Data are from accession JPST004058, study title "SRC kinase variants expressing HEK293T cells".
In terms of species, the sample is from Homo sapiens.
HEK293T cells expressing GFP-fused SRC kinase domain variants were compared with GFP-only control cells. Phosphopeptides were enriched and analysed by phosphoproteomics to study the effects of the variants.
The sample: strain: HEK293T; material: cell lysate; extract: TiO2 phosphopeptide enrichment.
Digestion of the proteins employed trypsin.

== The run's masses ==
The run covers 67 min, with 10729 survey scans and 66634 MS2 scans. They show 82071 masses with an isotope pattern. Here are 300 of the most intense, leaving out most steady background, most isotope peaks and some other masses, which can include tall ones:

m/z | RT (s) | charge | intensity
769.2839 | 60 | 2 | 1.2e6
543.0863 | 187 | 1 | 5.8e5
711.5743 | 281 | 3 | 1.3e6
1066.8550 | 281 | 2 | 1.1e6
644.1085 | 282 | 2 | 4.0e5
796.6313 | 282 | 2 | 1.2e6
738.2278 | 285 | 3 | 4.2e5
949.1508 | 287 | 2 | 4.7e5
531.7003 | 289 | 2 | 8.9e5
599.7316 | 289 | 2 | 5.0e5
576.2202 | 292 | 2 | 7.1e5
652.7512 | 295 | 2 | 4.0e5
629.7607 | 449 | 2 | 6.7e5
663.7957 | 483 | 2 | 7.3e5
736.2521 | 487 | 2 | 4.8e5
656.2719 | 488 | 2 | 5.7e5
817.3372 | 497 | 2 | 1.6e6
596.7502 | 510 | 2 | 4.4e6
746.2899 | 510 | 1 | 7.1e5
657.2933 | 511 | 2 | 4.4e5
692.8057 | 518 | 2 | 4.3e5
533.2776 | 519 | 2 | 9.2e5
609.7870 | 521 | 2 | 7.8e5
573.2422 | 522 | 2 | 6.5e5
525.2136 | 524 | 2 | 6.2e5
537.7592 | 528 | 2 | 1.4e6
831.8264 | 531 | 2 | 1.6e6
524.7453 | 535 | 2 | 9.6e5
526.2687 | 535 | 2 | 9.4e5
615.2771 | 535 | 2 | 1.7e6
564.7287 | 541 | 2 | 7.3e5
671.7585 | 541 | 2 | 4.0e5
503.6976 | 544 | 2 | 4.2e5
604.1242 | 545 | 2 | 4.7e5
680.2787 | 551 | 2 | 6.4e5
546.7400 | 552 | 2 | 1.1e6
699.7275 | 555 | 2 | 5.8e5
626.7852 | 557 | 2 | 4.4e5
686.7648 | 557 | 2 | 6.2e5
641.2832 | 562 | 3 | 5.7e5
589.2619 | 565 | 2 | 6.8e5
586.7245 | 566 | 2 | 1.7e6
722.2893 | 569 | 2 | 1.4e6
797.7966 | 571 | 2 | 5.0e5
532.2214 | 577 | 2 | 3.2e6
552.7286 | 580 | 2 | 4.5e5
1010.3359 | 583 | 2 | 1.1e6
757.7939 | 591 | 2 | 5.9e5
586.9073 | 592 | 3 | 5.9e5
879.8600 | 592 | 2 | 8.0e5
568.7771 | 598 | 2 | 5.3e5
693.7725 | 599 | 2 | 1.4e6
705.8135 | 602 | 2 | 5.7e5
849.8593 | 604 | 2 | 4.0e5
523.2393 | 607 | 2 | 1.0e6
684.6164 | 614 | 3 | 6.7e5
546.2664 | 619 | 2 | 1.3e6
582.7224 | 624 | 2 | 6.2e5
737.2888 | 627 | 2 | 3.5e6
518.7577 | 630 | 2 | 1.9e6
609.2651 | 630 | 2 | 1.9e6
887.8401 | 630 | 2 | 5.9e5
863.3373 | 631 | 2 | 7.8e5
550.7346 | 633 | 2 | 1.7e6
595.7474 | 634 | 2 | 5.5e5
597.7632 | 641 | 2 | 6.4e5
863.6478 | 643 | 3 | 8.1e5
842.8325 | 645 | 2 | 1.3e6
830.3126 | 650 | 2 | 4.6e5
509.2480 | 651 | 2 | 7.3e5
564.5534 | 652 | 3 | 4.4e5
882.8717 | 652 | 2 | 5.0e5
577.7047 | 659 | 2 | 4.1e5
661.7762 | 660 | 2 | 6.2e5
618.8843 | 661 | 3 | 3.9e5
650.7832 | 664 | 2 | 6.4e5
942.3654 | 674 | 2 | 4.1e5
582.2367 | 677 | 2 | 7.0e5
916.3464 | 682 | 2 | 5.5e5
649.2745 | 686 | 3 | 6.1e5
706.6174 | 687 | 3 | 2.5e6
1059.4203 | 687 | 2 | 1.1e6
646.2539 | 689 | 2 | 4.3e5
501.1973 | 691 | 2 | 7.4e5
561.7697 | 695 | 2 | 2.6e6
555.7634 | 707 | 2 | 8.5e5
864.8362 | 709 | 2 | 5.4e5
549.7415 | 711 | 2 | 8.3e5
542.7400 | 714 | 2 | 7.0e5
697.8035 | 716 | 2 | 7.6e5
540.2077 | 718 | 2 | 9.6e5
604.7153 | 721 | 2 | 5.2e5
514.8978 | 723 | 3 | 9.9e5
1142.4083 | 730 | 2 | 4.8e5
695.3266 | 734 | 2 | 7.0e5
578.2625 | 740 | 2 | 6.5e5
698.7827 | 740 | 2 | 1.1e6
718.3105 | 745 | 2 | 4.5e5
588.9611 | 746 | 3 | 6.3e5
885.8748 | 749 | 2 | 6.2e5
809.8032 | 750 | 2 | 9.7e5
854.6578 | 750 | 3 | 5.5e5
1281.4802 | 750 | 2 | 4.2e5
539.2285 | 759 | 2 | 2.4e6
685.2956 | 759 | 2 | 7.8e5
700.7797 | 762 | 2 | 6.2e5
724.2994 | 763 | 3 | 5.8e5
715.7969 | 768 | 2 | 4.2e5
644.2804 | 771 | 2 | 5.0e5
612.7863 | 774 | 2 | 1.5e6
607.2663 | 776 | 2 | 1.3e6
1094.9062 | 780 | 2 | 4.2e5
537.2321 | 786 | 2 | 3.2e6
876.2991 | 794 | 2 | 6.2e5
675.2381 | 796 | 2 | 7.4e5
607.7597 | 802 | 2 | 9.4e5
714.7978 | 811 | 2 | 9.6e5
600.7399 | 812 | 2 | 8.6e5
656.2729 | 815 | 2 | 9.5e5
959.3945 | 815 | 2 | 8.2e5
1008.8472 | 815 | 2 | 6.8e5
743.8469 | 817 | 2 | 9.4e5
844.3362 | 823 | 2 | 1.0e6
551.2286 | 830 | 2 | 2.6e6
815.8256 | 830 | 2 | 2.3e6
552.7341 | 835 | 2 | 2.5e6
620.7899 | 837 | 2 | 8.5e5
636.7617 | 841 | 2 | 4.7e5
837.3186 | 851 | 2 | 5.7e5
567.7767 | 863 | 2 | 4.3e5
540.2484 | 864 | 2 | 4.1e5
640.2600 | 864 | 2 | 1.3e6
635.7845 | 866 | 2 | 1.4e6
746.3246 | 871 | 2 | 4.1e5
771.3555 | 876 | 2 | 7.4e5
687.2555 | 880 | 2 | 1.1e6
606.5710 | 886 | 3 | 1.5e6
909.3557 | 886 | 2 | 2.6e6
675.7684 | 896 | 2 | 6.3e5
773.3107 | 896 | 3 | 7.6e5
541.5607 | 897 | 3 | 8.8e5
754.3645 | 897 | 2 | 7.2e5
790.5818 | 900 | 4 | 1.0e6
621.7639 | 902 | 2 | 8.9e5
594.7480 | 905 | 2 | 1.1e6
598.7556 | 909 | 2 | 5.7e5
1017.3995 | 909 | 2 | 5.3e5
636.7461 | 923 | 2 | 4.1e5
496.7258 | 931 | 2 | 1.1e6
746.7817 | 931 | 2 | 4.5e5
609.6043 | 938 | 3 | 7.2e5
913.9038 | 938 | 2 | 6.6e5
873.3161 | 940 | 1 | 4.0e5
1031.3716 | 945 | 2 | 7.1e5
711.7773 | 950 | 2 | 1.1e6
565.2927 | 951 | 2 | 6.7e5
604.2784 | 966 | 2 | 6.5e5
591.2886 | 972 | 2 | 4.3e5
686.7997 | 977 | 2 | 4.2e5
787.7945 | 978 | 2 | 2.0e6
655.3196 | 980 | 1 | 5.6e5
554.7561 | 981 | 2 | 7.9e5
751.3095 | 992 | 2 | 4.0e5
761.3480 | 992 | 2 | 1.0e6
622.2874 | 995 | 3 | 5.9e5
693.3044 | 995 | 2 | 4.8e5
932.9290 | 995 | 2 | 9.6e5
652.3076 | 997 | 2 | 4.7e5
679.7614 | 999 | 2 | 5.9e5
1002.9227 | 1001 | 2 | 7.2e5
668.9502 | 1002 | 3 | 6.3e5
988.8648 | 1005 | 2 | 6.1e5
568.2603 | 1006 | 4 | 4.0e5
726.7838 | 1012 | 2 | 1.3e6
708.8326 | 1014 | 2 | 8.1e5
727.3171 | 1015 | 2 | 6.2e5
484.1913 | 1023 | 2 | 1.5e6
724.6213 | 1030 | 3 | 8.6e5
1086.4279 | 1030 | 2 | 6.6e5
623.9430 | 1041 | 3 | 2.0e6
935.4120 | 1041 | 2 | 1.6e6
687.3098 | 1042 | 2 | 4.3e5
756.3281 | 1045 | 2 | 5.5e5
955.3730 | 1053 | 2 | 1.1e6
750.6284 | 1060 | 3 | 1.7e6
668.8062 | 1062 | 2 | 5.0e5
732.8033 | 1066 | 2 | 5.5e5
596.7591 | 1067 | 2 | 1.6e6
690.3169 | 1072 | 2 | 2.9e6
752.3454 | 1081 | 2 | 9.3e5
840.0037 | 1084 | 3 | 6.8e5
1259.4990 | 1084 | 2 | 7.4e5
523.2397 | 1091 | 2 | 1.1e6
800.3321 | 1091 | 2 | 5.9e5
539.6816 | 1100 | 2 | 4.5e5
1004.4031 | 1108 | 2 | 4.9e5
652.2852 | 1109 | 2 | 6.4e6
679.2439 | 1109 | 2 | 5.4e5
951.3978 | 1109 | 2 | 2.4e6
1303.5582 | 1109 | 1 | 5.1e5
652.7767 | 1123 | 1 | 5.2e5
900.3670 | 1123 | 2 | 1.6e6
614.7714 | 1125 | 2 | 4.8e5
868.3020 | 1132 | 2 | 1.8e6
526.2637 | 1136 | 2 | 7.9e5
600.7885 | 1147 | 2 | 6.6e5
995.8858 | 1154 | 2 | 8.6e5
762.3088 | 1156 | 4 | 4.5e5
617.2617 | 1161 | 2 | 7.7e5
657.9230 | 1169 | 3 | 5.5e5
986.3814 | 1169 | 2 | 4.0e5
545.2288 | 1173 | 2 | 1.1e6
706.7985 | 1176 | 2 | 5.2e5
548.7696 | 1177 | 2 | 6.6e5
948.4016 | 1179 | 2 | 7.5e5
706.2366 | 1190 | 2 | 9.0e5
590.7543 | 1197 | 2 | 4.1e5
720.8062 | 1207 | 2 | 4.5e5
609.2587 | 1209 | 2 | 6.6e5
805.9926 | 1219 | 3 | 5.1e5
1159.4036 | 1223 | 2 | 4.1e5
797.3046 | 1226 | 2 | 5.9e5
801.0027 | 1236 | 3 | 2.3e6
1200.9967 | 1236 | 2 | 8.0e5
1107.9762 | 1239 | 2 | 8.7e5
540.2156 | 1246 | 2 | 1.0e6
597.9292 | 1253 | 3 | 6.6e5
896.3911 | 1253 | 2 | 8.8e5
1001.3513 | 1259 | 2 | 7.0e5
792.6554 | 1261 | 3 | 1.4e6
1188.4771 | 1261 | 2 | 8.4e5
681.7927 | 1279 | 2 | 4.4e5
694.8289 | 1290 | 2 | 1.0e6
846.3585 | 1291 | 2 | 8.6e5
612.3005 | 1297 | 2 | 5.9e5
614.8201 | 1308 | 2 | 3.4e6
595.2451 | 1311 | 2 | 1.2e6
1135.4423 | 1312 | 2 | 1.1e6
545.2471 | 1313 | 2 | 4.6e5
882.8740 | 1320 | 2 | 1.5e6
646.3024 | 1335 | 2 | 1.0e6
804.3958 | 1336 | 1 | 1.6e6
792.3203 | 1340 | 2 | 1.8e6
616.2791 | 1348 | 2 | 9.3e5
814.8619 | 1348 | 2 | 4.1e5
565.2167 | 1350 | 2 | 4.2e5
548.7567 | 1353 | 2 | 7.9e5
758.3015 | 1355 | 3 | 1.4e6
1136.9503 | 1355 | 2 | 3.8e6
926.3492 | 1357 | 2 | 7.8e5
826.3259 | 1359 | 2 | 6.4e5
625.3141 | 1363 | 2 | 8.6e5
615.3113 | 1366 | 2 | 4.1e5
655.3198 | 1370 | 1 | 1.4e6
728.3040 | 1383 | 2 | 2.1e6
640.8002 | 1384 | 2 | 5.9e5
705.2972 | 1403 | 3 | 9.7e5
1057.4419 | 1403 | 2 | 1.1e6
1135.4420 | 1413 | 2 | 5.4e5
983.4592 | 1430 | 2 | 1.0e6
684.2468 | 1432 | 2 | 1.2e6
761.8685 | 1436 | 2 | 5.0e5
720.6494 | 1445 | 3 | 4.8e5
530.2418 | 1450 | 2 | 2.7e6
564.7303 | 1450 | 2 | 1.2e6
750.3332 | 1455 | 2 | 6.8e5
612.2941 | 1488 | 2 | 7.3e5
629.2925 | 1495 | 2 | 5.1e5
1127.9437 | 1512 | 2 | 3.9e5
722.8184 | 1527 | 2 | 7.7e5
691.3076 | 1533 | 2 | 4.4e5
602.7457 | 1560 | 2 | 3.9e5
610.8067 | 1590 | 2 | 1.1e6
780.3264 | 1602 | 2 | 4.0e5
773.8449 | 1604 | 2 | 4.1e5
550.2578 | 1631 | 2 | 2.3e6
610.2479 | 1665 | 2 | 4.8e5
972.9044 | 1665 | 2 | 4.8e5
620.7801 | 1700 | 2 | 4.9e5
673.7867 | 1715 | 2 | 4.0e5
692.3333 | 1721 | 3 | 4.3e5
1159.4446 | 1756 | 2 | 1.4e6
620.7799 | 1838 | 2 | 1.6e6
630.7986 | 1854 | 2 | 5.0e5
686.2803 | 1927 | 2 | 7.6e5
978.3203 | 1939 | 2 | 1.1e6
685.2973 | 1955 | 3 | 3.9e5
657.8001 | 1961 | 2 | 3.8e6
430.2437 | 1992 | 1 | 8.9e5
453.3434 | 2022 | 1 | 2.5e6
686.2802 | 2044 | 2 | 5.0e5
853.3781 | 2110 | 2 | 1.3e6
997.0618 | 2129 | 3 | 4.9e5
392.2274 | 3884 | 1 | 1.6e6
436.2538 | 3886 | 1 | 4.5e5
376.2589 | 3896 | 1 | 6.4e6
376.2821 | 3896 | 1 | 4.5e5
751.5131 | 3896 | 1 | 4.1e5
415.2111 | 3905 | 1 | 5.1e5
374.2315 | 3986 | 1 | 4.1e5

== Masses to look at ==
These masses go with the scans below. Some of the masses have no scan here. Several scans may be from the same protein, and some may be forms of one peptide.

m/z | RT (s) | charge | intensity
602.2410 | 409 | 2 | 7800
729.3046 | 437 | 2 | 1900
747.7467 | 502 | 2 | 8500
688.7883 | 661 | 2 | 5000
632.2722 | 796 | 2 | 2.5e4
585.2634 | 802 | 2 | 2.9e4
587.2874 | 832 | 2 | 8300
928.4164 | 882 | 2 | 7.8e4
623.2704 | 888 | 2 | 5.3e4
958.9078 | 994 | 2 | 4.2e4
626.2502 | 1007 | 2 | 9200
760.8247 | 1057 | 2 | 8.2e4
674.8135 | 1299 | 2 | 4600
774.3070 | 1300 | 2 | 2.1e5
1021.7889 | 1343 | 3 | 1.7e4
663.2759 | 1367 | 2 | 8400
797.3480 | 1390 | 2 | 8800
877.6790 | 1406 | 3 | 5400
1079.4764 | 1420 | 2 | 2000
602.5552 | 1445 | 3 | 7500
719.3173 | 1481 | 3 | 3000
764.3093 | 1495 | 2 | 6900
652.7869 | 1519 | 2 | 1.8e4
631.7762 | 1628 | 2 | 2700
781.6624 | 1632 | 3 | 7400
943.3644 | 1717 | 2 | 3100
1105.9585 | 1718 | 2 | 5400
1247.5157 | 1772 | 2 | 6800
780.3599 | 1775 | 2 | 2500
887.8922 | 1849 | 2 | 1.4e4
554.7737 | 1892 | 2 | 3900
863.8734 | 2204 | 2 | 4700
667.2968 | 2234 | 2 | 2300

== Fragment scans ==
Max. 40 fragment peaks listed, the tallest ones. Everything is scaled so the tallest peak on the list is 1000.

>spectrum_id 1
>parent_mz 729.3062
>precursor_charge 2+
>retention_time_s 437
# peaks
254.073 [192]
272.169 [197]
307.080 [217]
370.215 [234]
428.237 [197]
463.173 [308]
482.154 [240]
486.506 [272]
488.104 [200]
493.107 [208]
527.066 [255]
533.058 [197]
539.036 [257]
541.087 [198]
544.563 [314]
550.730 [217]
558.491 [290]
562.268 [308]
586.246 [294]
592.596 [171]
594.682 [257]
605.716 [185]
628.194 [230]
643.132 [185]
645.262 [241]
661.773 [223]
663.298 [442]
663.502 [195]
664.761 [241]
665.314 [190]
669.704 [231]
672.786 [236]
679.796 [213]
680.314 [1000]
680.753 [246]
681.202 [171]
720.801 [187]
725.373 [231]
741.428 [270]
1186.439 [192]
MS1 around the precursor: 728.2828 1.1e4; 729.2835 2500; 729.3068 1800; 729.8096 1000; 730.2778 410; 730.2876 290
ID: NSSSSSSPS[+79.9663]ERPR (very low, 20%); or NSSSSSS[+79.9663]PSERPR (very low, 15%); or NSSSSS[+79.9663]SPSERPR (very low, 5%); or NSSS[+79.9663]SSSPSERPR (very low, 5%)
Peak annotations for the first candidate:
m/z 680.314: precursor-H3PO4++
m/z 463.173: b5+
m/z 272.169: y2+
m/z 1186.439: b11+
m/z 720.801: precursor-NH3++

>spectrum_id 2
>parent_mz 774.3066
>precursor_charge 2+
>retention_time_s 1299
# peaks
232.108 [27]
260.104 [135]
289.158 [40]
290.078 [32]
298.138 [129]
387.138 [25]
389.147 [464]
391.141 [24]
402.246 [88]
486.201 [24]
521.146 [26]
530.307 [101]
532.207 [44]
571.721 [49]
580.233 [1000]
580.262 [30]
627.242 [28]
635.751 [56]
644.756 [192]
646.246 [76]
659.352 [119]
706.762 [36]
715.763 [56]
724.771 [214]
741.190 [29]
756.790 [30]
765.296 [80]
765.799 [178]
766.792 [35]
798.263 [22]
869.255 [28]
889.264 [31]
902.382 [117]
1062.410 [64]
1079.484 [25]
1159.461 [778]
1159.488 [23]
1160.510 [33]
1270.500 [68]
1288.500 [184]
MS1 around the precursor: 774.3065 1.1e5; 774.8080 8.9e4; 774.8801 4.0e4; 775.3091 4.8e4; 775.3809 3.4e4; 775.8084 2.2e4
ID: VC[+57.0215]EPC[+57.0215]Y[+79.9663]EQLNR (high, 99%)
Peak annotations:
m/z 580.233: y8++
m/z 1159.461: y8+
m/z 389.147: b3+
m/z 724.771: y10++
m/z 644.756: y9++
m/z 1288.500: y9+
m/z 765.799: precursor-NH3++
m/z 260.104: b2+
m/z 659.352: y5+
m/z 902.382: y6+
m/z 530.307: y4+
m/z 402.246: y3+
m/z 765.296: precursor-H2O++
m/z 1270.500: y9-H2O+
m/z 1062.410: y7+
m/z 715.763: y10-H2O++
m/z 635.751: y9-H2O++
m/z 571.721: y8-NH3++
m/z 289.158: y2+
m/z 290.078: internal C[+57.0215]E
m/z 889.264: b6+
m/z 232.108: a2+
m/z 486.201: b4+

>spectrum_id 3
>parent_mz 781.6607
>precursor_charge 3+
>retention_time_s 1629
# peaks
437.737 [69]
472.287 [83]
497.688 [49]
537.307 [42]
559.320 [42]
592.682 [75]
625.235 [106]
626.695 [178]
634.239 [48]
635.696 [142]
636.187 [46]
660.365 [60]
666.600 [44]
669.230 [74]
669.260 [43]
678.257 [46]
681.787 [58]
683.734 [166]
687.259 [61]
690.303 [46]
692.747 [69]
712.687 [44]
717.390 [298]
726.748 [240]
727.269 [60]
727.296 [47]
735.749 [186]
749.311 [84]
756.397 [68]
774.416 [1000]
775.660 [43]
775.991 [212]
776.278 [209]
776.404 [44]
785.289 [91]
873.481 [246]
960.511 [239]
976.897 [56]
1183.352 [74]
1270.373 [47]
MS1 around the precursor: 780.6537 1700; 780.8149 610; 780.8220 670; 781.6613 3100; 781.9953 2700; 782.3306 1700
ID: RTSS[+79.9663]TC[+57.0215]S[+79.9663]NESLSVGGTSVTPR (very low, 15%); or RTS[+79.9663]STC[+57.0215]S[+79.9663]NESLSVGGTSVTPR (very low, 15%); or RTS[+79.9663]S[+79.9663]TC[+57.0215]SNESLSVGGTSVTPR (very low, 10%); or RTSST[+79.9663]C[+57.0215]S[+79.9663]NESLSVGGTSVTPR (very low, 10%)
Peak annotations for the first candidate:
m/z 774.416: y8+
m/z 717.390: y7+
m/z 873.481: y9+
m/z 726.748: b12-H2O++
m/z 960.511: y10+
m/z 775.991: precursor-NH3+++
m/z 776.278: b13-H2O++
m/z 735.749: b12++
m/z 626.695: b10-H2O++
m/z 635.696: b10++
m/z 785.289: b13++
m/z 472.287: y4+
m/z 1183.352: b9+
m/z 756.397: y8-H2O+
m/z 660.365: y6+
m/z 1270.373: b10+
m/z 775.660: precursor-H2O+++
m/z 537.307: y11++
m/z 559.320: y5+

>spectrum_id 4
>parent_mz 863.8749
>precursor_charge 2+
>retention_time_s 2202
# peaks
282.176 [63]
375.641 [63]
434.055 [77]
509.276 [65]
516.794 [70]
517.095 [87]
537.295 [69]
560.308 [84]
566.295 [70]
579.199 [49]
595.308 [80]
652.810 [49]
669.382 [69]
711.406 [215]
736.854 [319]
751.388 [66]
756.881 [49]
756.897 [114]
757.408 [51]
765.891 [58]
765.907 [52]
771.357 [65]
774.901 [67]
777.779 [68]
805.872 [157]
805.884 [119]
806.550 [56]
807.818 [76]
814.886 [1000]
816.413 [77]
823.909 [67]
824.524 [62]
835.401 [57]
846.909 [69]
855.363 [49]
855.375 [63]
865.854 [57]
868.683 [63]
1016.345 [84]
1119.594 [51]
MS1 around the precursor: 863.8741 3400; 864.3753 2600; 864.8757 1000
ID: SS[+79.9663]PASS[+79.9663]PELPWRPR (medium, 80%)
Peak annotations:
m/z 814.886: precursor-H3PO4++
m/z 736.854: y12++
m/z 711.406: y5+
m/z 1016.345: b9+
m/z 560.308: y9-H3PO4++
m/z 516.794: y8-H2O++
m/z 537.295: internal PWRP
m/z 771.357: y13-H3PO4++
m/z 1119.594: y9-H3PO4+
m/z 652.810: y10++
m/z 855.363: precursor-NH3++

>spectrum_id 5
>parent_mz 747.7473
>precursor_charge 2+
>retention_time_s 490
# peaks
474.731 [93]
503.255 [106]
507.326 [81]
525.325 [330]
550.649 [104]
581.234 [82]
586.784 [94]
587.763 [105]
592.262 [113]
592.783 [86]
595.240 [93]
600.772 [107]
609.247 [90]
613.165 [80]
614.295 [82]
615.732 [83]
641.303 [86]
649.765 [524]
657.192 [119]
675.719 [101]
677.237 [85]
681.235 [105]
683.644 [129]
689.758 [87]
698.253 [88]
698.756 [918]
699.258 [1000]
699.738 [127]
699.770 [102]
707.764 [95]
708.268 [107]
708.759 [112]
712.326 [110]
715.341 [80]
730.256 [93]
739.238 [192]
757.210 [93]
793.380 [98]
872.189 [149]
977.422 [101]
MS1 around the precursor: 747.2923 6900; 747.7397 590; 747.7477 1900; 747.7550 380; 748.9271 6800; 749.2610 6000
ID: unknown

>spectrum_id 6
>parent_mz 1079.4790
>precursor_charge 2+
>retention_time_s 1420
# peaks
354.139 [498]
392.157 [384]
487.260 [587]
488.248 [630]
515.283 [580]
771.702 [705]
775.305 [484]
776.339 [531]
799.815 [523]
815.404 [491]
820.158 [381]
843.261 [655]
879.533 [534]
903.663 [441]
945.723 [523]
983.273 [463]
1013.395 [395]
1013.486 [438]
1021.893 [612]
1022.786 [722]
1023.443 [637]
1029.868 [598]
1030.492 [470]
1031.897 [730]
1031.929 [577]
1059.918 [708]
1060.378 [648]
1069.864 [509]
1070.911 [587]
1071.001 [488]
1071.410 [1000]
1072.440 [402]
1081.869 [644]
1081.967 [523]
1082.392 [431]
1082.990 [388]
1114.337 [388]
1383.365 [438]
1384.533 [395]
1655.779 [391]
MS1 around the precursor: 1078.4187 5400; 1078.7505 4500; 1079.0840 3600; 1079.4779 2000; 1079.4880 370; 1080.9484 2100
ID: LSQSVYHGASSEGSLS[+79.9663]PDTR (low, 50%); or LSQSVYHGASSEGS[+79.9663]LSPDTR (very low, 5%)
Peak annotations for the first candidate:
m/z 488.248: y4+
m/z 515.283: b5+
m/z 815.404: b7+
m/z 1030.492: b10+
m/z 1013.486: b10-NH3+

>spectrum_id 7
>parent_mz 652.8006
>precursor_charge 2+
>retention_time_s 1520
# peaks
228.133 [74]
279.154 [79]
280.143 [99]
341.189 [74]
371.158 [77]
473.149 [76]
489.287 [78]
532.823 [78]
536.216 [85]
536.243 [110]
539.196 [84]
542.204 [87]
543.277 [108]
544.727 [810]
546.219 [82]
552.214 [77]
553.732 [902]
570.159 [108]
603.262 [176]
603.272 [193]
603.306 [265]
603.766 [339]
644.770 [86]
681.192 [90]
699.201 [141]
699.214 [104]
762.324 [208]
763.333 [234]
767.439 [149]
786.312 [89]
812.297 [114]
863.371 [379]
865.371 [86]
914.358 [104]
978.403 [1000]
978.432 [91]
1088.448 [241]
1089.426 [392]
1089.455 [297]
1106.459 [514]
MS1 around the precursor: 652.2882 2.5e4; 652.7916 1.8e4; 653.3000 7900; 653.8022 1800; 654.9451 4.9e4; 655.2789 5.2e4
ID: VVQDTY[+79.9663]QIMK (high, 99%)
Peak annotations:
m/z 978.403: y7+
m/z 553.732: y8++
m/z 544.727: y8-H2O++
m/z 1106.459: y8+
m/z 1089.426: y8-NH3+
m/z 863.371: y6+
m/z 1089.455: y8-H2O+ isotope
m/z 1088.448: y8-H2O+
m/z 762.324: y5+
m/z 603.272: y9++
m/z 543.277: b5+
m/z 914.358: b7+
m/z 786.312: b6+
m/z 228.133: internal VQ

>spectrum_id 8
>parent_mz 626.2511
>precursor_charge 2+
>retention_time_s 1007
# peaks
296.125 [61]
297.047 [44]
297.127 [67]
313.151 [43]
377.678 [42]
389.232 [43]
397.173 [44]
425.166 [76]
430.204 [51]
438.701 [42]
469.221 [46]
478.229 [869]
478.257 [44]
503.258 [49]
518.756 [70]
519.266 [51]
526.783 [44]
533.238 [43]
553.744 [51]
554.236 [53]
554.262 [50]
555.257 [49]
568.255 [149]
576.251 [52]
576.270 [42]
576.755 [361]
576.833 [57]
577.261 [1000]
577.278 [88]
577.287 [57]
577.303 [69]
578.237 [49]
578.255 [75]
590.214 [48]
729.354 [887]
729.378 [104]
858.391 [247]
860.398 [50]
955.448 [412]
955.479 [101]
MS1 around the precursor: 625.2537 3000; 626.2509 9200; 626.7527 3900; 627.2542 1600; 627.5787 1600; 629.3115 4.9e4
ID: S[+79.9663]EPEPEDNVR (medium, 70%)
Peak annotations:
m/z 577.261: precursor-H3PO4++
m/z 729.354: y6+
m/z 478.229: y8++
m/z 955.448: y8+
m/z 858.391: y7+
m/z 425.166: b4-H3PO4+
m/z 296.125: b3-H3PO4+
m/z 503.258: y4+
m/z 469.221: y8-H2O++
m/z 297.047: b2+

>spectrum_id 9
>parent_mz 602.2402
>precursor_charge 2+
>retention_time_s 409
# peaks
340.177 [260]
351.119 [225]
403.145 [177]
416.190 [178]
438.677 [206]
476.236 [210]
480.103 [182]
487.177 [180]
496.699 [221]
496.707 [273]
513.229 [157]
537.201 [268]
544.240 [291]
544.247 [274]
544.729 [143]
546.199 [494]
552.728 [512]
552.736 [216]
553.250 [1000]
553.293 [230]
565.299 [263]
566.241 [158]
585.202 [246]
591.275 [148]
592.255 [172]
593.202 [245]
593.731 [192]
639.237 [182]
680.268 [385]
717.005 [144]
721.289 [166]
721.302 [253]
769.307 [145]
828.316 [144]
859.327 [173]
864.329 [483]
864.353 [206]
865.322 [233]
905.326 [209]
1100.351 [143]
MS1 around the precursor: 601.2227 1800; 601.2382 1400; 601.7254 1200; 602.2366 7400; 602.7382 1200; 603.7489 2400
ID: IKS[+79.9663]DDETC[+57.0215]R (high, 99%)
Peak annotations:
m/z 553.250: precursor-H3PO4++
m/z 864.329: y7-H3PO4+
m/z 680.268: y5+
m/z 496.707: y8-H3PO4++
m/z 593.731: precursor-NH3++
m/z 639.237: b5+

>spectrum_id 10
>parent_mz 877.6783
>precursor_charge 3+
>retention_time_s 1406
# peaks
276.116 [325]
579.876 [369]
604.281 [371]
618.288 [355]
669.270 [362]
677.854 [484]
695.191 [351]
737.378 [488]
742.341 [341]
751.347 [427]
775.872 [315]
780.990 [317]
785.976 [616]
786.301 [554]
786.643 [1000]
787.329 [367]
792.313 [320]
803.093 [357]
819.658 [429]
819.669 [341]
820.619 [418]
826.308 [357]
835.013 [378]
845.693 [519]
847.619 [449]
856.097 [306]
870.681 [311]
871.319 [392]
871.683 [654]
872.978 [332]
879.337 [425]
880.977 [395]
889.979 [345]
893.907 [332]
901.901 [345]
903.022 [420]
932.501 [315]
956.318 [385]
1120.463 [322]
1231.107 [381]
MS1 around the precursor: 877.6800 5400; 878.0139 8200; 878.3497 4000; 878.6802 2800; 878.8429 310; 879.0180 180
ID: no confident match

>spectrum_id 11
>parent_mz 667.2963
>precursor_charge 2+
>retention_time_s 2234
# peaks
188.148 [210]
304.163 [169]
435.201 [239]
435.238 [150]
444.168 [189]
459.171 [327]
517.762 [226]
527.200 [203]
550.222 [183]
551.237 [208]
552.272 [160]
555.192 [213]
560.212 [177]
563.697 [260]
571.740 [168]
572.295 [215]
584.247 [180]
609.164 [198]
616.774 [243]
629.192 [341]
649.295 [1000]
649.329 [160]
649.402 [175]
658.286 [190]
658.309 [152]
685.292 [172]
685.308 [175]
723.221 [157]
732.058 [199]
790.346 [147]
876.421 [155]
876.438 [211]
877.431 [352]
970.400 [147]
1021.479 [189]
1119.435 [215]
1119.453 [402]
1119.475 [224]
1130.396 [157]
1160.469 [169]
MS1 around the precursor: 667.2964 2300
ID: TIY[+79.9663]NLVDMER (high, 99%)
Peak annotations:
m/z 649.295: y5+
m/z 1119.453: y8+
m/z 616.774: y9++
m/z 435.201: y3+
m/z 658.286: precursor-H2O++
m/z 550.222: y4+
m/z 584.247: internal IY[+79.9663]NL
m/z 685.292: b5+
m/z 304.163: y2+
m/z 876.421: y7+

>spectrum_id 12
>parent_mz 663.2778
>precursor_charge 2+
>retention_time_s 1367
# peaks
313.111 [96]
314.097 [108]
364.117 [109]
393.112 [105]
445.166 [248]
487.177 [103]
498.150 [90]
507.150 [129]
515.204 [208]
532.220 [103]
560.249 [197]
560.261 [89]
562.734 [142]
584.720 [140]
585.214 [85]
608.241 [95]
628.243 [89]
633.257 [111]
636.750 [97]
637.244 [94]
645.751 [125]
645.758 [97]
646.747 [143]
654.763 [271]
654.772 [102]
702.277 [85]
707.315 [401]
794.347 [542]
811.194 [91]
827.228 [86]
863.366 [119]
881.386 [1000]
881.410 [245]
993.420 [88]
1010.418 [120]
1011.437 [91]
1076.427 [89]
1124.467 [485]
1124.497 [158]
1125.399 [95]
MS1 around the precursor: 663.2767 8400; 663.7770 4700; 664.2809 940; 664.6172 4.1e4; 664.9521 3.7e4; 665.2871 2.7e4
ID: SNNESSFY[+79.9663]AVK (high, 99%)
Peak annotations:
m/z 881.386: y7+
m/z 794.347: y6+
m/z 1124.467: y9+
m/z 707.315: y5+
m/z 654.763: precursor-NH3++
m/z 445.166: b4+
m/z 560.249: y4+
m/z 562.734: y9++
m/z 1010.418: y8+
m/z 863.366: y7-H2O+

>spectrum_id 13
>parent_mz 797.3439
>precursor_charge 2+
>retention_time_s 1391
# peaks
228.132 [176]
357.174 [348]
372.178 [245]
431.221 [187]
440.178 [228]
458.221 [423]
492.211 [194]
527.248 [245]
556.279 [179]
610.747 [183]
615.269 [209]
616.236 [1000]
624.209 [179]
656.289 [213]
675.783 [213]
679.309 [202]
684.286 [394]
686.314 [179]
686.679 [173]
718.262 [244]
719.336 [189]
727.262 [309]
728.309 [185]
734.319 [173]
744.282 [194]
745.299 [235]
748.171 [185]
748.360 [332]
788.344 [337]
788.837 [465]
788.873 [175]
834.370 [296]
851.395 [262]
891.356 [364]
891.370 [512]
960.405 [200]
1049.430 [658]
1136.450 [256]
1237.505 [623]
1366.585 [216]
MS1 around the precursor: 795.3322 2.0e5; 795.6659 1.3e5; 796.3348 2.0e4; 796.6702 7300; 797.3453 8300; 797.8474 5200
ID: NLETSSAFQSSS[+79.9663]QK (medium, 70%); or NLETSSAFQSS[+79.9663]SQK (very low, 25%)
Peak annotations for the first candidate:
m/z 616.236: y5+
m/z 1049.430: y9+
m/z 1237.505: y11+
m/z 788.837: precursor-NH3++
m/z 458.221: b4+
m/z 891.356: y7+
m/z 357.174: b3+
m/z 788.344: precursor-H2O++
m/z 748.360: precursor-H3PO4++
m/z 727.262: y6-NH3+
m/z 1136.450: y10+
m/z 527.248: b5-H2O+
m/z 615.269: b6-NH3+
m/z 744.282: y6+
m/z 431.221: y4-H3PO4+
m/z 610.747: y11-NH3++
m/z 228.132: b2+

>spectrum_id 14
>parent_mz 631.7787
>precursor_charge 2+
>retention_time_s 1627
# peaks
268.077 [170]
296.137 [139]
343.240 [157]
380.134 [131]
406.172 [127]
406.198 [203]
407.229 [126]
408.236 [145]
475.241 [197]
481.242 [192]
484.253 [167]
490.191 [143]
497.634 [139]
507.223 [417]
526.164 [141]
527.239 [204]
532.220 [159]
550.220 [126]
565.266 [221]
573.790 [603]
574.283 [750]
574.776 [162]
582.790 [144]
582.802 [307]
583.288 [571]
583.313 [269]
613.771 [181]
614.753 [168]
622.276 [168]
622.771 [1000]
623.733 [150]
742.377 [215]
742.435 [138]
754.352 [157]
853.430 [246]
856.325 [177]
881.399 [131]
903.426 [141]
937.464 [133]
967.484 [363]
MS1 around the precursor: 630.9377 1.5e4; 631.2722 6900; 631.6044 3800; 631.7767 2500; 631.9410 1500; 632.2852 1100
ID: QS[+79.9663]PQTSFPYK (fairly high, 90%)
Peak annotations:
m/z 622.771: precursor-H2O++
m/z 967.484: y8+
m/z 742.377: y6+
m/z 475.241: y8-H2O++
m/z 856.325: b7+
m/z 484.253: y8++
m/z 582.790: precursor-H3PO4++
m/z 407.229: y3+

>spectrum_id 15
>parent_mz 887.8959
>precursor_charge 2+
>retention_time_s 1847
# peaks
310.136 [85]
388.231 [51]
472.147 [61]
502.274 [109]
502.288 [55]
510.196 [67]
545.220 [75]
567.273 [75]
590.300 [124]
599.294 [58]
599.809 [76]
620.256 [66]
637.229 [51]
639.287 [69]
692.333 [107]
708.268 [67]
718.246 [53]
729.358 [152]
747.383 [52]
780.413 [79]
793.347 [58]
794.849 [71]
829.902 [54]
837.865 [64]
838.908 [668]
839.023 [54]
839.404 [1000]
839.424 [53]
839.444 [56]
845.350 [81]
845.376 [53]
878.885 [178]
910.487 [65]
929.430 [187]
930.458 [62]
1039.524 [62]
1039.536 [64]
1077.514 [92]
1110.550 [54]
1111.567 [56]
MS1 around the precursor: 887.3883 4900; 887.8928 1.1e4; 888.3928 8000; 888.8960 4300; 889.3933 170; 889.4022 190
ID: [-17.0265]-QLSADS[+79.9663]AEAHSLNVNR (fairly high, 85%); or [-17.0265]-QLS[+79.9663]ADSAEAHSLNVNR (very low, 5%)
Peak annotations for the first candidate:
m/z 839.404: precursor-H3PO4++ isotope
m/z 838.908: precursor-H3PO4++
m/z 878.885: precursor-H2O++
m/z 590.300: y11-H3PO4++
m/z 502.274: y4+
m/z 639.287: y11++
m/z 910.487: y8+
m/z 1039.524: y9+
m/z 839.444: y7+
m/z 718.246: b7-H2O+
m/z 388.231: y3+

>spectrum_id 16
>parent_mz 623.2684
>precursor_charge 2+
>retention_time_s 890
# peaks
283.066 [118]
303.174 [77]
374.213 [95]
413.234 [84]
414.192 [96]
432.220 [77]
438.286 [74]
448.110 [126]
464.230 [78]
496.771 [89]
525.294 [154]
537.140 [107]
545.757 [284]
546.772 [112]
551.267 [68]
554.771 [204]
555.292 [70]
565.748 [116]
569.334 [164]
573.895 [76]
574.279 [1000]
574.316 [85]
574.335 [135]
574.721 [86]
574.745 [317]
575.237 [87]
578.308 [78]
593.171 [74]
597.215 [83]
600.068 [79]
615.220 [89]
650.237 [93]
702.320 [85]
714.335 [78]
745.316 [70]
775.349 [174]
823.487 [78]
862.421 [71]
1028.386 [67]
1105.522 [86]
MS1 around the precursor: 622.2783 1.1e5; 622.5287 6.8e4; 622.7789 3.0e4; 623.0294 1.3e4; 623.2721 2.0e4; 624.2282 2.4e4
ID: S[+79.9663]VSRS[+79.9663]PVPEK (very low, 35%); or SVS[+79.9663]RS[+79.9663]PVPEK (very low, 10%); or S[+79.9663]VS[+79.9663]RSPVPEK (very low, 10%)
Peak annotations for the first candidate:
m/z 574.279: precursor-H3PO4++
m/z 775.349: b7-H3PO4+
m/z 569.334: y5+

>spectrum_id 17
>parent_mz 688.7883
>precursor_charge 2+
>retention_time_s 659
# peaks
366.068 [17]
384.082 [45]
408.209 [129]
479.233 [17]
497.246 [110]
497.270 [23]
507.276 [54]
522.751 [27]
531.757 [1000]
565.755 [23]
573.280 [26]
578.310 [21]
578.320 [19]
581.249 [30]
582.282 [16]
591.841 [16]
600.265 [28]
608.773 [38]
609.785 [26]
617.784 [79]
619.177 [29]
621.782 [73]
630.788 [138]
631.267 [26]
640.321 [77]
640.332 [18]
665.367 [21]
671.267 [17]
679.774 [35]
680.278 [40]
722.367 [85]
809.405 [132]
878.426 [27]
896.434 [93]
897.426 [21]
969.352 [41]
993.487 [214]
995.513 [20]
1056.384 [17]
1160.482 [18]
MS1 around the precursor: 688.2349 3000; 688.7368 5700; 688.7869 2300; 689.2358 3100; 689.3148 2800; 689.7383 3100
ID: DTS[+79.9663]PSSGSAVSSSK (fairly high, 90%)
Peak annotations:
m/z 531.757: y12-H3PO4++
m/z 993.487: y11+
m/z 809.405: y9+
m/z 408.209: y4+
m/z 497.246: y11++
m/z 896.434: y10+
m/z 722.367: y8+
m/z 507.276: y5+
m/z 384.082: b3+
m/z 969.352: b10+
m/z 680.278: precursor-NH3++
m/z 679.774: precursor-H2O++
m/z 878.426: y10-H2O+
m/z 631.267: y13++
m/z 578.310: y6+
m/z 1160.482: y12+
m/z 1056.384: b11+
m/z 366.068: b3-H2O+
m/z 582.282: y13-H3PO4++

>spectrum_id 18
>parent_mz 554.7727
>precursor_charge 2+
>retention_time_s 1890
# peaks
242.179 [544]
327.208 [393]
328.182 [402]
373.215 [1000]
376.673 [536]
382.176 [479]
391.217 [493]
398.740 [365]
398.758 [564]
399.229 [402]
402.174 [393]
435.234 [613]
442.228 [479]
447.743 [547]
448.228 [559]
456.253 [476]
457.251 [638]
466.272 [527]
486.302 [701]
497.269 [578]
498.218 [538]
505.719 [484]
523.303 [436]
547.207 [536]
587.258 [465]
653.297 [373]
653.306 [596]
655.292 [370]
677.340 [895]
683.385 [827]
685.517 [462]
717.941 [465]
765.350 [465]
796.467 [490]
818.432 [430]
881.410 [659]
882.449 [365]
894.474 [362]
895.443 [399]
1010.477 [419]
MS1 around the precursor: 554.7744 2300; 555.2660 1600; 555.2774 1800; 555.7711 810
ID: VDLQS[+79.9663]LPTR (high, 99%)
Peak annotations:
m/z 373.215: y3+
m/z 683.385: y6-H3PO4+
m/z 486.302: y4+
m/z 653.306: y5+
m/z 796.467: y7-H3PO4+
m/z 382.176: y6-H2O++
m/z 456.253: b4+
m/z 328.182: b3+
m/z 398.740: y7-H3PO4++

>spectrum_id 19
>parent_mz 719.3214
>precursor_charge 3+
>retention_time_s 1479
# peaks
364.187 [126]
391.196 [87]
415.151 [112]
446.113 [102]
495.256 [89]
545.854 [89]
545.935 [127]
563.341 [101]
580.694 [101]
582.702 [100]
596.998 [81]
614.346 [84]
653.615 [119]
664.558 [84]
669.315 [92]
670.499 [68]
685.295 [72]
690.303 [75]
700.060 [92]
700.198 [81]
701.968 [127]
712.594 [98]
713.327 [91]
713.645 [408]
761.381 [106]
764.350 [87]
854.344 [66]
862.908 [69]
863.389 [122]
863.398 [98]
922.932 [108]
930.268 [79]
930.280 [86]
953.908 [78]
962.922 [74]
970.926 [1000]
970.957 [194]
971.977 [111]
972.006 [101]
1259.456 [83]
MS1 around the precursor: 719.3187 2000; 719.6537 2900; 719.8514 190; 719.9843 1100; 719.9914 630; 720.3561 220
ID: SQSESSDEVTELDLS[+79.9663]HGKK (very low, 30%); or SQSES[+79.9663]SDEVTELDLSHGKK (very low, 10%); or SQSESS[+79.9663]DEVTELDLSHGKK (very low, 5%)
Peak annotations for the first candidate:
m/z 970.926: y17++
m/z 713.645: precursor-NH3+++
m/z 415.151: b4-NH3+
m/z 713.327: precursor-H2O+++
m/z 690.303: y18+++

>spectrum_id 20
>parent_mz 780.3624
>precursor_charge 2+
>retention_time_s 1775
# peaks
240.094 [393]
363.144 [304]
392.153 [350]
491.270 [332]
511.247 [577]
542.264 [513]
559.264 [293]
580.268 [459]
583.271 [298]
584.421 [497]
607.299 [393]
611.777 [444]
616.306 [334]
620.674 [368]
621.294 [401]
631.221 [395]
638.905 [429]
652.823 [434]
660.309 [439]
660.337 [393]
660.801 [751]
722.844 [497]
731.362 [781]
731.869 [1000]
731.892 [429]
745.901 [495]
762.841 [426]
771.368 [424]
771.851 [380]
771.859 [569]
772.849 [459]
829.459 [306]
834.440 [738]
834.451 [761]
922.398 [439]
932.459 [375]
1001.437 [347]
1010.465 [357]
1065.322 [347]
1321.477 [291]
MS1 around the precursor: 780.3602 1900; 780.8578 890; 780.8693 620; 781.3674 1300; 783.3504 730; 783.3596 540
ID: DSDKLS[+79.9663]PVFTQSR (low, 50%)
Peak annotations:
m/z 731.869: precursor-H3PO4++ isotope
m/z 731.362: precursor-H3PO4++
m/z 834.451: y7+
m/z 722.844: y12++
m/z 922.398: b8+
m/z 771.368: precursor-H2O++
m/z 621.294: y5-NH3+
m/z 660.337: internal PVFTQS
m/z 771.851: precursor-NH3++
m/z 1001.437: y8+
m/z 559.264: b5+

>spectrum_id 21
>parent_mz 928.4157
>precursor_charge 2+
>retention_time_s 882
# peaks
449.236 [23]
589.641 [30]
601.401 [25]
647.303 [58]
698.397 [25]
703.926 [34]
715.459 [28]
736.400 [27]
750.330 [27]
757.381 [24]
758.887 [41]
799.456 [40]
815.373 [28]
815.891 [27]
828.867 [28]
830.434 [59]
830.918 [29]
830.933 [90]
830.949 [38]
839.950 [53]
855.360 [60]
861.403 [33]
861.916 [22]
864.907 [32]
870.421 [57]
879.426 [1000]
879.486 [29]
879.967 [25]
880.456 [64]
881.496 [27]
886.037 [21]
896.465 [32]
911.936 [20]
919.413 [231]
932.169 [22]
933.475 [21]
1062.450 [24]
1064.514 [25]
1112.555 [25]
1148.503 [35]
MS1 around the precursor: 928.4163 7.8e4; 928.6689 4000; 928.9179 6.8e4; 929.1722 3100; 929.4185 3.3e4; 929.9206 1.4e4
ID: LS[+79.9663]SLRASTSKS[+79.9663]ESSQK (very low, 20%); or LSS[+79.9663]LRASTSKS[+79.9663]ESSQK (very low, 20%); or LS[+79.9663]SLRASTS[+79.9663]KSESSQK (very low, 5%); or LSS[+79.9663]LRASTS[+79.9663]KSESSQK (very low, 5%)
Peak annotations for the first candidate:
m/z 879.426: precursor-H3PO4++
m/z 919.413: precursor-H2O++
m/z 855.360: b15++
m/z 647.303: y6-H3PO4+
m/z 1148.503: y10+
m/z 449.236: y4+

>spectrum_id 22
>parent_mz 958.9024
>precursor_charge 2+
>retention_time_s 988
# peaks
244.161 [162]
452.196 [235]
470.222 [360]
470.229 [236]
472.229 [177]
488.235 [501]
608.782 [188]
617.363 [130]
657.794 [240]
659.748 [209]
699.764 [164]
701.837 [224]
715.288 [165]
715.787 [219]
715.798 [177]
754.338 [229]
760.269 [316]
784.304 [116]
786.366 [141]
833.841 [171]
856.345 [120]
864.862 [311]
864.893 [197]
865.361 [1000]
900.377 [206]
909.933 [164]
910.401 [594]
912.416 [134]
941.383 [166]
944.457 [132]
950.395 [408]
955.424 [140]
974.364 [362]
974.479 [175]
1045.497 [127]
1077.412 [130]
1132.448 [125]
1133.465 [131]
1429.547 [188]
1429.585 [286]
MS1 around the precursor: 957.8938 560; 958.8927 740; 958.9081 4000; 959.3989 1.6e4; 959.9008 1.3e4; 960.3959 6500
ID: TSPTTPEASATNS[+79.9663]PC[+57.0215]TSK (very low, 15%); or TSPTTPEASATNSPC[+57.0215]TS[+79.9663]K (very low, 15%)
Peak annotations for the first candidate:
m/z 488.235: b5+
m/z 950.395: precursor-NH3++
m/z 974.364: y8+
m/z 470.222: b5-H2O+
m/z 864.862: y16++
m/z 1429.585: y13+
m/z 715.787: y13++ isotope
m/z 715.288: y13++
m/z 1132.448: y10+
m/z 856.345: y16-NH3++

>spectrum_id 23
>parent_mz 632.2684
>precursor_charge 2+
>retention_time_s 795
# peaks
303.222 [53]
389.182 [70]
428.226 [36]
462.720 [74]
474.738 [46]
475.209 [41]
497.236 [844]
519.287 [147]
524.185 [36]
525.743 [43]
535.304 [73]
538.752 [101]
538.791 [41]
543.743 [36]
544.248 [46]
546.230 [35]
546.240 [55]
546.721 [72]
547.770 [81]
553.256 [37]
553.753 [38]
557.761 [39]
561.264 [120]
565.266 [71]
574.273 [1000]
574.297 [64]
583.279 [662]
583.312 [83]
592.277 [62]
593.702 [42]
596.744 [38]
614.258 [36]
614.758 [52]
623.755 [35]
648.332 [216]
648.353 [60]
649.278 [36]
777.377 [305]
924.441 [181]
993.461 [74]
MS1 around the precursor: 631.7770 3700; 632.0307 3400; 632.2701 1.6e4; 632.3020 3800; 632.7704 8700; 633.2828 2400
ID: ATS[+79.9663]FEESERK (high, 99%)
Peak annotations:
m/z 497.236: y8-H3PO4++
m/z 583.279: precursor-H3PO4++
m/z 777.377: y6+
m/z 648.332: y5+
m/z 924.441: y7+
m/z 519.287: y4+
m/z 547.770: y9-H3PO4++
m/z 462.720: y7++
m/z 993.461: y8-H3PO4+
m/z 389.182: b4-H3PO4+
m/z 596.744: y9++
m/z 546.230: y8++
m/z 623.755: precursor-NH3++

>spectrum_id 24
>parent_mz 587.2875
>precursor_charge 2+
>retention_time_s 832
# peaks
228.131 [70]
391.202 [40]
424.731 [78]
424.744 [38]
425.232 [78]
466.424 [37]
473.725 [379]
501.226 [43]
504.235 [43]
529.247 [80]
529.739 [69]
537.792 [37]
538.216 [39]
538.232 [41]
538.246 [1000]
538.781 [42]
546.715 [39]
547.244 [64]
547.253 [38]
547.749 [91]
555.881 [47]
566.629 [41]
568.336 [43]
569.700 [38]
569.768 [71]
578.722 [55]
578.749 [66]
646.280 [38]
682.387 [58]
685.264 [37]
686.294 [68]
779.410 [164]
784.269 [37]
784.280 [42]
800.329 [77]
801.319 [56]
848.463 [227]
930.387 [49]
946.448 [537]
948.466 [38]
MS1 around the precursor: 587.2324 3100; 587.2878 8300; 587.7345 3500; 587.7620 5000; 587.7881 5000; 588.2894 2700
ID: VQPS[+79.9663]PTVHTK (low, 55%)
Peak annotations:
m/z 946.448: y8+
m/z 473.725: y8++
m/z 848.463: y8-H3PO4+
m/z 529.247: y9-NH3++
m/z 424.731: y8-H3PO4++
m/z 425.232: y8-H3PO4++ isotope
m/z 228.131: b2+
m/z 682.387: y6+

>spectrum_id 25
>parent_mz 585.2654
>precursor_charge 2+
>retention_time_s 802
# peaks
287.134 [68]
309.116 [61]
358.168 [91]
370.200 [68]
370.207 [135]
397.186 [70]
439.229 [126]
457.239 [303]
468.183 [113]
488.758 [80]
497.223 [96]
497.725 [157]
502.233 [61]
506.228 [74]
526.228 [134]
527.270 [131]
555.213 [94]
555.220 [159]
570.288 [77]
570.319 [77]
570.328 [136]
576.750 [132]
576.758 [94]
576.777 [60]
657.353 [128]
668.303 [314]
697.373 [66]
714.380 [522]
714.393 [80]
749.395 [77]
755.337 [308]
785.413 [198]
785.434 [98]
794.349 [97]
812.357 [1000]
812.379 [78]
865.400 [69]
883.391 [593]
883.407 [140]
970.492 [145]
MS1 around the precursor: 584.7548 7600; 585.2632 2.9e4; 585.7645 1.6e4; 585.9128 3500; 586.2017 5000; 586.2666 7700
ID: TGQAGSLSGS[+79.9663]PK (fairly high, 90%)
Peak annotations:
m/z 812.357: y8+
m/z 883.391: y9+
m/z 714.380: y8-H3PO4+
m/z 668.303: y6+
m/z 755.337: y7+
m/z 457.239: y5-H3PO4+
m/z 785.413: y9-H3PO4+
m/z 555.220: y5+
m/z 497.725: y10-NH3++
m/z 970.492: y11-H3PO4+
m/z 570.328: y6-H3PO4+
m/z 370.207: y4-H3PO4+
m/z 526.228: y11-NH3++
m/z 576.750: precursor-NH3++
m/z 657.353: y7-H3PO4+
m/z 468.183: y4+
m/z 794.349: y8-H2O+
m/z 497.223: y10-H2O++
m/z 358.168: b4+
m/z 506.228: y10++
m/z 397.186: b5-H2O+
m/z 287.134: b3+
m/z 502.233: b6+

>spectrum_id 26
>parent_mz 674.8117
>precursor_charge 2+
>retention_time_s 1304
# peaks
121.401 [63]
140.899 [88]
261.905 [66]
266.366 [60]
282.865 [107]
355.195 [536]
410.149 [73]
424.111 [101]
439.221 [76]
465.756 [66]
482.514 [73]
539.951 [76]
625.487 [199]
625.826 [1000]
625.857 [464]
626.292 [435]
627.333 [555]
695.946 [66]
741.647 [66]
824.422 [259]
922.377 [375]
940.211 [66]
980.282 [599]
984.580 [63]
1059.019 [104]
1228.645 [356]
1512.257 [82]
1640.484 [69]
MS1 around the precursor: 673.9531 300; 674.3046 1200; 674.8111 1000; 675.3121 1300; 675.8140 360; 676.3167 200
ID: unidentified

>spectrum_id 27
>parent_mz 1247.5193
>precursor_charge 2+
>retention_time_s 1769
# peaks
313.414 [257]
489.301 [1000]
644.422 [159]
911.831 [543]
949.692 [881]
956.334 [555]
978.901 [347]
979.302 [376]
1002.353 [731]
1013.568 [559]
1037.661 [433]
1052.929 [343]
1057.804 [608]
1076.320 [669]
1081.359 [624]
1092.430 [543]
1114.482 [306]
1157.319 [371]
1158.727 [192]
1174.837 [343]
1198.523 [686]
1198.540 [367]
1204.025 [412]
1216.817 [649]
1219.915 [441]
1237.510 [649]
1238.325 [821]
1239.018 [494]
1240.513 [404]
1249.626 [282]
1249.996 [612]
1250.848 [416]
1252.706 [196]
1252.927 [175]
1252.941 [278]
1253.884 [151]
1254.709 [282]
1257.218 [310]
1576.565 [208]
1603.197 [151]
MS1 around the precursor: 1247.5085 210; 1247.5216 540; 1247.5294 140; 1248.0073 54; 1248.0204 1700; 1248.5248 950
ID: T[+79.9663]GSGS[+79.9663]PFAGNSPAREGEQDAASLK (very low, 20%); or T[+79.9663]GSGSPFAGNS[+79.9663]PAREGEQDAASLK (very low, 15%); or T[+79.9663]GS[+79.9663]GSPFAGNSPAREGEQDAASLK (very low, 10%)
Peak annotations for the first candidate:
m/z 489.301: y5+
m/z 1198.523: precursor-H3PO4++
m/z 1239.018: precursor-NH3++
m/z 1576.565: b15+

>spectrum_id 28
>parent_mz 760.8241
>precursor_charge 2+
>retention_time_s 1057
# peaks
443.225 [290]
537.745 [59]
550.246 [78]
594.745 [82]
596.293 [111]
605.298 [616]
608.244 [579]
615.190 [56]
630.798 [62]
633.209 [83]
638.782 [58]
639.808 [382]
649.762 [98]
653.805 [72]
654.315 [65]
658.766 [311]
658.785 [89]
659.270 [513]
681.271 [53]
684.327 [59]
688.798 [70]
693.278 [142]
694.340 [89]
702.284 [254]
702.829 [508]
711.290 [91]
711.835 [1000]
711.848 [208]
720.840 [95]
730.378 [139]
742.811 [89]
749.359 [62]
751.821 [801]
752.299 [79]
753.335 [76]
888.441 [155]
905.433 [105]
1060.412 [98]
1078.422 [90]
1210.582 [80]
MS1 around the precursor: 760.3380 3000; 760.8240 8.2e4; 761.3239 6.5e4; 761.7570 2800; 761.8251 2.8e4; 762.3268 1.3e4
ID: GSS[+79.9663]PSHSATSVHTSV (fairly high, 85%); or GSSPS[+79.9663]HSATSVHTSV (very low, 15%)
Peak annotations for the first candidate:
m/z 711.835: precursor-H3PO4++
m/z 751.821: precursor-H2O++
m/z 605.298: y12++
m/z 608.244: b12++
m/z 639.808: y13-H3PO4++
m/z 658.766: b13++
m/z 443.225: y4+
m/z 702.284: b14++
m/z 888.441: y9+
m/z 693.278: b14-H2O++
m/z 730.378: y7+
m/z 596.293: y12-H2O++
m/z 649.762: b13-H2O++
m/z 1060.412: b11-H2O+
m/z 1078.422: b11+
m/z 633.209: b6+
m/z 688.798: y13++
m/z 615.190: b6-H2O+

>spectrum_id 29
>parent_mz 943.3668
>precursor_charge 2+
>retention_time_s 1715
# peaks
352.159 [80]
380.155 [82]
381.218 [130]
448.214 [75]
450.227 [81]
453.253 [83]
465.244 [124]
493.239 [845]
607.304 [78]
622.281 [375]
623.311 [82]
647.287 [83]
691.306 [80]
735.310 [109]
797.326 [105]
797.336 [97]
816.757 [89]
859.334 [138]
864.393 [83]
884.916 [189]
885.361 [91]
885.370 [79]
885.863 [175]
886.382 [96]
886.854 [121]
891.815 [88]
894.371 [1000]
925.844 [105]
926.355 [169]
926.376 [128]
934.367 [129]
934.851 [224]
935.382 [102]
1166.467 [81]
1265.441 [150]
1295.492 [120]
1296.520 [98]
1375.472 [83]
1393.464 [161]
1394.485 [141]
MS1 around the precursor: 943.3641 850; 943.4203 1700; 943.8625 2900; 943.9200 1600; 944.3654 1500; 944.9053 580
ID: unassigned

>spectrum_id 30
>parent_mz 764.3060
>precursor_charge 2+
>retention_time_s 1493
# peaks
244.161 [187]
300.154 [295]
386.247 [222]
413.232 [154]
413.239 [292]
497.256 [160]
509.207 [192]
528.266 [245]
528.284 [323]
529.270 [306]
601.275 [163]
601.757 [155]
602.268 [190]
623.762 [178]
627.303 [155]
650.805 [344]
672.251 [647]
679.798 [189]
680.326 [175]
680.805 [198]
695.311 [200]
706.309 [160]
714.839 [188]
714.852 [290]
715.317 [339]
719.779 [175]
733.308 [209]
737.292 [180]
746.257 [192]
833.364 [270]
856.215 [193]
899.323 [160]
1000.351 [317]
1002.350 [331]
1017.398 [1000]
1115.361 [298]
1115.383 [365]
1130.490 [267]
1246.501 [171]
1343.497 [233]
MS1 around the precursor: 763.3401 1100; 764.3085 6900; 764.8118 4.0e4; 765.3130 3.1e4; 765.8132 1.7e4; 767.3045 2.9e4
ID: ALDIDSDEES[+79.9663]EPK (medium, 70%); or ALDIDS[+79.9663]DEESEPK (very low, 25%)
Peak annotations for the first candidate:
m/z 1017.398: y9-H3PO4+
m/z 672.251: y11++
m/z 1115.383: y9+
m/z 715.317: precursor-H3PO4++
m/z 1000.351: y8+
m/z 300.154: b3+
m/z 413.239: b4+
m/z 1130.490: y10-H3PO4+
m/z 528.266: b5+
m/z 1343.497: y11+
m/z 509.207: y9-H3PO4++
m/z 679.798: y12-H3PO4++
m/z 244.161: y2+
m/z 719.779: y12-H2O++

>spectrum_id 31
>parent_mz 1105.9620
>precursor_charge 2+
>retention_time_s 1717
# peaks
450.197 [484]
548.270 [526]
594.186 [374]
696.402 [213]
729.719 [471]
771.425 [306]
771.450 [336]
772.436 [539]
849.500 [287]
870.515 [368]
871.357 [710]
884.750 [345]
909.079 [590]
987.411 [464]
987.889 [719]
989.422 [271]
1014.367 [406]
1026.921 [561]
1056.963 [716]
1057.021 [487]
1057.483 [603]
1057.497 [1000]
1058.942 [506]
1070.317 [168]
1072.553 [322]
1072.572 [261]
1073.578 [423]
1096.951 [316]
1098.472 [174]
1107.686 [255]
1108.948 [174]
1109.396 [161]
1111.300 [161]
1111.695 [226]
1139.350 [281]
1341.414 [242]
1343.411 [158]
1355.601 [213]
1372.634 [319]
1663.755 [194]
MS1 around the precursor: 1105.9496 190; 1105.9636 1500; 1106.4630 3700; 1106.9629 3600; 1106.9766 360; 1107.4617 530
ID: SAYQEY[+79.9663]DSDSDVPEELKR (low, 50%); or SAYQEYDS[+79.9663]DSDVPEELKR (very low, 35%); or SAY[+79.9663]QEYDSDSDVPEELKR (very low, 5%)
Peak annotations for the first candidate:
m/z 1056.963: precursor-H3PO4++
m/z 1026.921: y16++
m/z 450.197: b4+
m/z 870.515: y7+
m/z 1372.634: y12-NH3+
m/z 1096.951: precursor-H2O++
m/z 771.425: y6+
m/z 1139.350: b9+
m/z 1072.572: y9+
m/z 1341.414: b11+

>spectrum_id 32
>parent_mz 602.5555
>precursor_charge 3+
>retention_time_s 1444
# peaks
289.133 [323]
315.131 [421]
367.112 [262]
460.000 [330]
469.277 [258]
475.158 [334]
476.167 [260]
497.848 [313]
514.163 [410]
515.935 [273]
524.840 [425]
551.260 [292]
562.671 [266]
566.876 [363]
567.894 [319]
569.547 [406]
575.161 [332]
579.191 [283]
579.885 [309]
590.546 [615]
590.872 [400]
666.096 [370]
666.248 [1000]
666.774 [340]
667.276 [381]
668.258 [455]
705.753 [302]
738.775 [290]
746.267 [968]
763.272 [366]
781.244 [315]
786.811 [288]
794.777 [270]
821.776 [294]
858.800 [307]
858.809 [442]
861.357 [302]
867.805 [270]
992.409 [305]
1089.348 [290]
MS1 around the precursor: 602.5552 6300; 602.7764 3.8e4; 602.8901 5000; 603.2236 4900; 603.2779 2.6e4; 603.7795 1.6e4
ID: AENC[+57.0215]PY[+79.9663]MHGDFPC[+57.0215]K (fairly high, 90%)
Peak annotations:
m/z 666.248: y10++
m/z 746.267: y11++
m/z 315.131: b3+
m/z 475.158: b4+
m/z 289.133: y2-H2O+
m/z 497.848: y11+++
m/z 858.800: y13-H2O++
m/z 551.260: y4+
m/z 794.777: y12-NH3++
m/z 867.805: y13++

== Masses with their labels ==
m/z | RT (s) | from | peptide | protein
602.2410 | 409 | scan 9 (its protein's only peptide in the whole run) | IKS[+79.9663]DDETC[+57.0215]R | KMT2E (rests on one peptide)
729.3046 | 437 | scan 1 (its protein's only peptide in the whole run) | NSSSSSSPS[+79.9663]ERPR (only a guess) | EML3, if the peptide is right (rests on one peptide)
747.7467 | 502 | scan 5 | unknown | -
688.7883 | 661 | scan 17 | DTS[+79.9663]PSSGSAVSSSK | PPHLN1
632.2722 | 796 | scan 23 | ATS[+79.9663]FEESERK | ARHGAP29
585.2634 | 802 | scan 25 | TGQAGSLSGS[+79.9663]PK | ZMYND8
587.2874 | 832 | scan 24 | VQPS[+79.9663]PTVHTK (uncertain) | BUB1, if the peptide is right
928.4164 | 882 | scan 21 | LS[+79.9663]SLRASTSKS[+79.9663]ESSQK (only a guess) | RPS6, if the peptide is right
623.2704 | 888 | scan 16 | S[+79.9663]VSRS[+79.9663]PVPEK (only a guess) | SRSF5, if the peptide is right
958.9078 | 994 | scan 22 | TSPTTPEASATNS[+79.9663]PC[+57.0215]TSK (only a guess) | CHD3, if the peptide is right
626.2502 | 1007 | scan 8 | S[+79.9663]EPEPEDNVR (uncertain) | XRN2, if the peptide is right
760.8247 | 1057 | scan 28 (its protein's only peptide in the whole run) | GSS[+79.9663]PSHSATSVHTSV (site uncertain) | MTMR1 (rests on one peptide)
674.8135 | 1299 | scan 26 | unknown | -
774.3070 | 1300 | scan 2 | VC[+57.0215]EPC[+57.0215]Y[+79.9663]EQLNR | HGS
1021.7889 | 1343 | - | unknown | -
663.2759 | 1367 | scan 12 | SNNESSFY[+79.9663]AVK | PRPF39
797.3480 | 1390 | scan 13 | NLETSSAFQSSS[+79.9663]QK (site uncertain) | ZNF281
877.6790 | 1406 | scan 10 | unknown | -
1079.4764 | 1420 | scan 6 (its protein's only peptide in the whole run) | LSQSVYHGASSEGSLS[+79.9663]PDTR (only a guess) | WASF3, if the peptide is right (rests on one peptide)
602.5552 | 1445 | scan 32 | AENC[+57.0215]PY[+79.9663]MHGDFPC[+57.0215]K | ZC3H4
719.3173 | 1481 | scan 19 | SQSESSDEVTELDLS[+79.9663]HGKK (only a guess) | C2CD5, if the peptide is right
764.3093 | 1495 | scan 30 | ALDIDSDEES[+79.9663]EPK (site uncertain) | ARHGEF26
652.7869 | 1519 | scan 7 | VVQDTY[+79.9663]QIMK | HGS
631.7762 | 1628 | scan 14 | QS[+79.9663]PQTSFPYK | MAP7D3
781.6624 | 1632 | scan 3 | RTSS[+79.9663]TC[+57.0215]S[+79.9663]NESLSVGGTSVTPR (only a guess) | TBC1D4, if the peptide is right
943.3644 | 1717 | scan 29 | unknown | -
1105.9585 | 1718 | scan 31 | SAYQEY[+79.9663]DSDSDVPEELKR (site uncertain) | VPS50
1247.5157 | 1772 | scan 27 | T[+79.9663]GSGS[+79.9663]PFAGNSPAREGEQDAASLK (only a guess) | ZC3H4, if the peptide is right
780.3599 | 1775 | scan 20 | DSDKLS[+79.9663]PVFTQSR (uncertain) | MAP3K1, if the peptide is right
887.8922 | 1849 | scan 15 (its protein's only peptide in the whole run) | [-17.0265]-QLSADS[+79.9663]AEAHSLNVNR (site uncertain) | SIK3 (rests on one peptide)
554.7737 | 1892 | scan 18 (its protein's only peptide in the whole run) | VDLQS[+79.9663]LPTR | DPY30 (rests on one peptide)
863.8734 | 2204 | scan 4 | SS[+79.9663]PASS[+79.9663]PELPWRPR (uncertain) | FAM53C, if the peptide is right
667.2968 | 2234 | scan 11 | TIY[+79.9663]NLVDMER | INTS13

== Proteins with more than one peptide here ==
- Scans 2 and 7: 2 peptides of Hepatocyte growth factor-regulated tyrosine kinase substrate (HGS, O14964). These scans cover residues 127-136 and 211-221 of its 777 residues.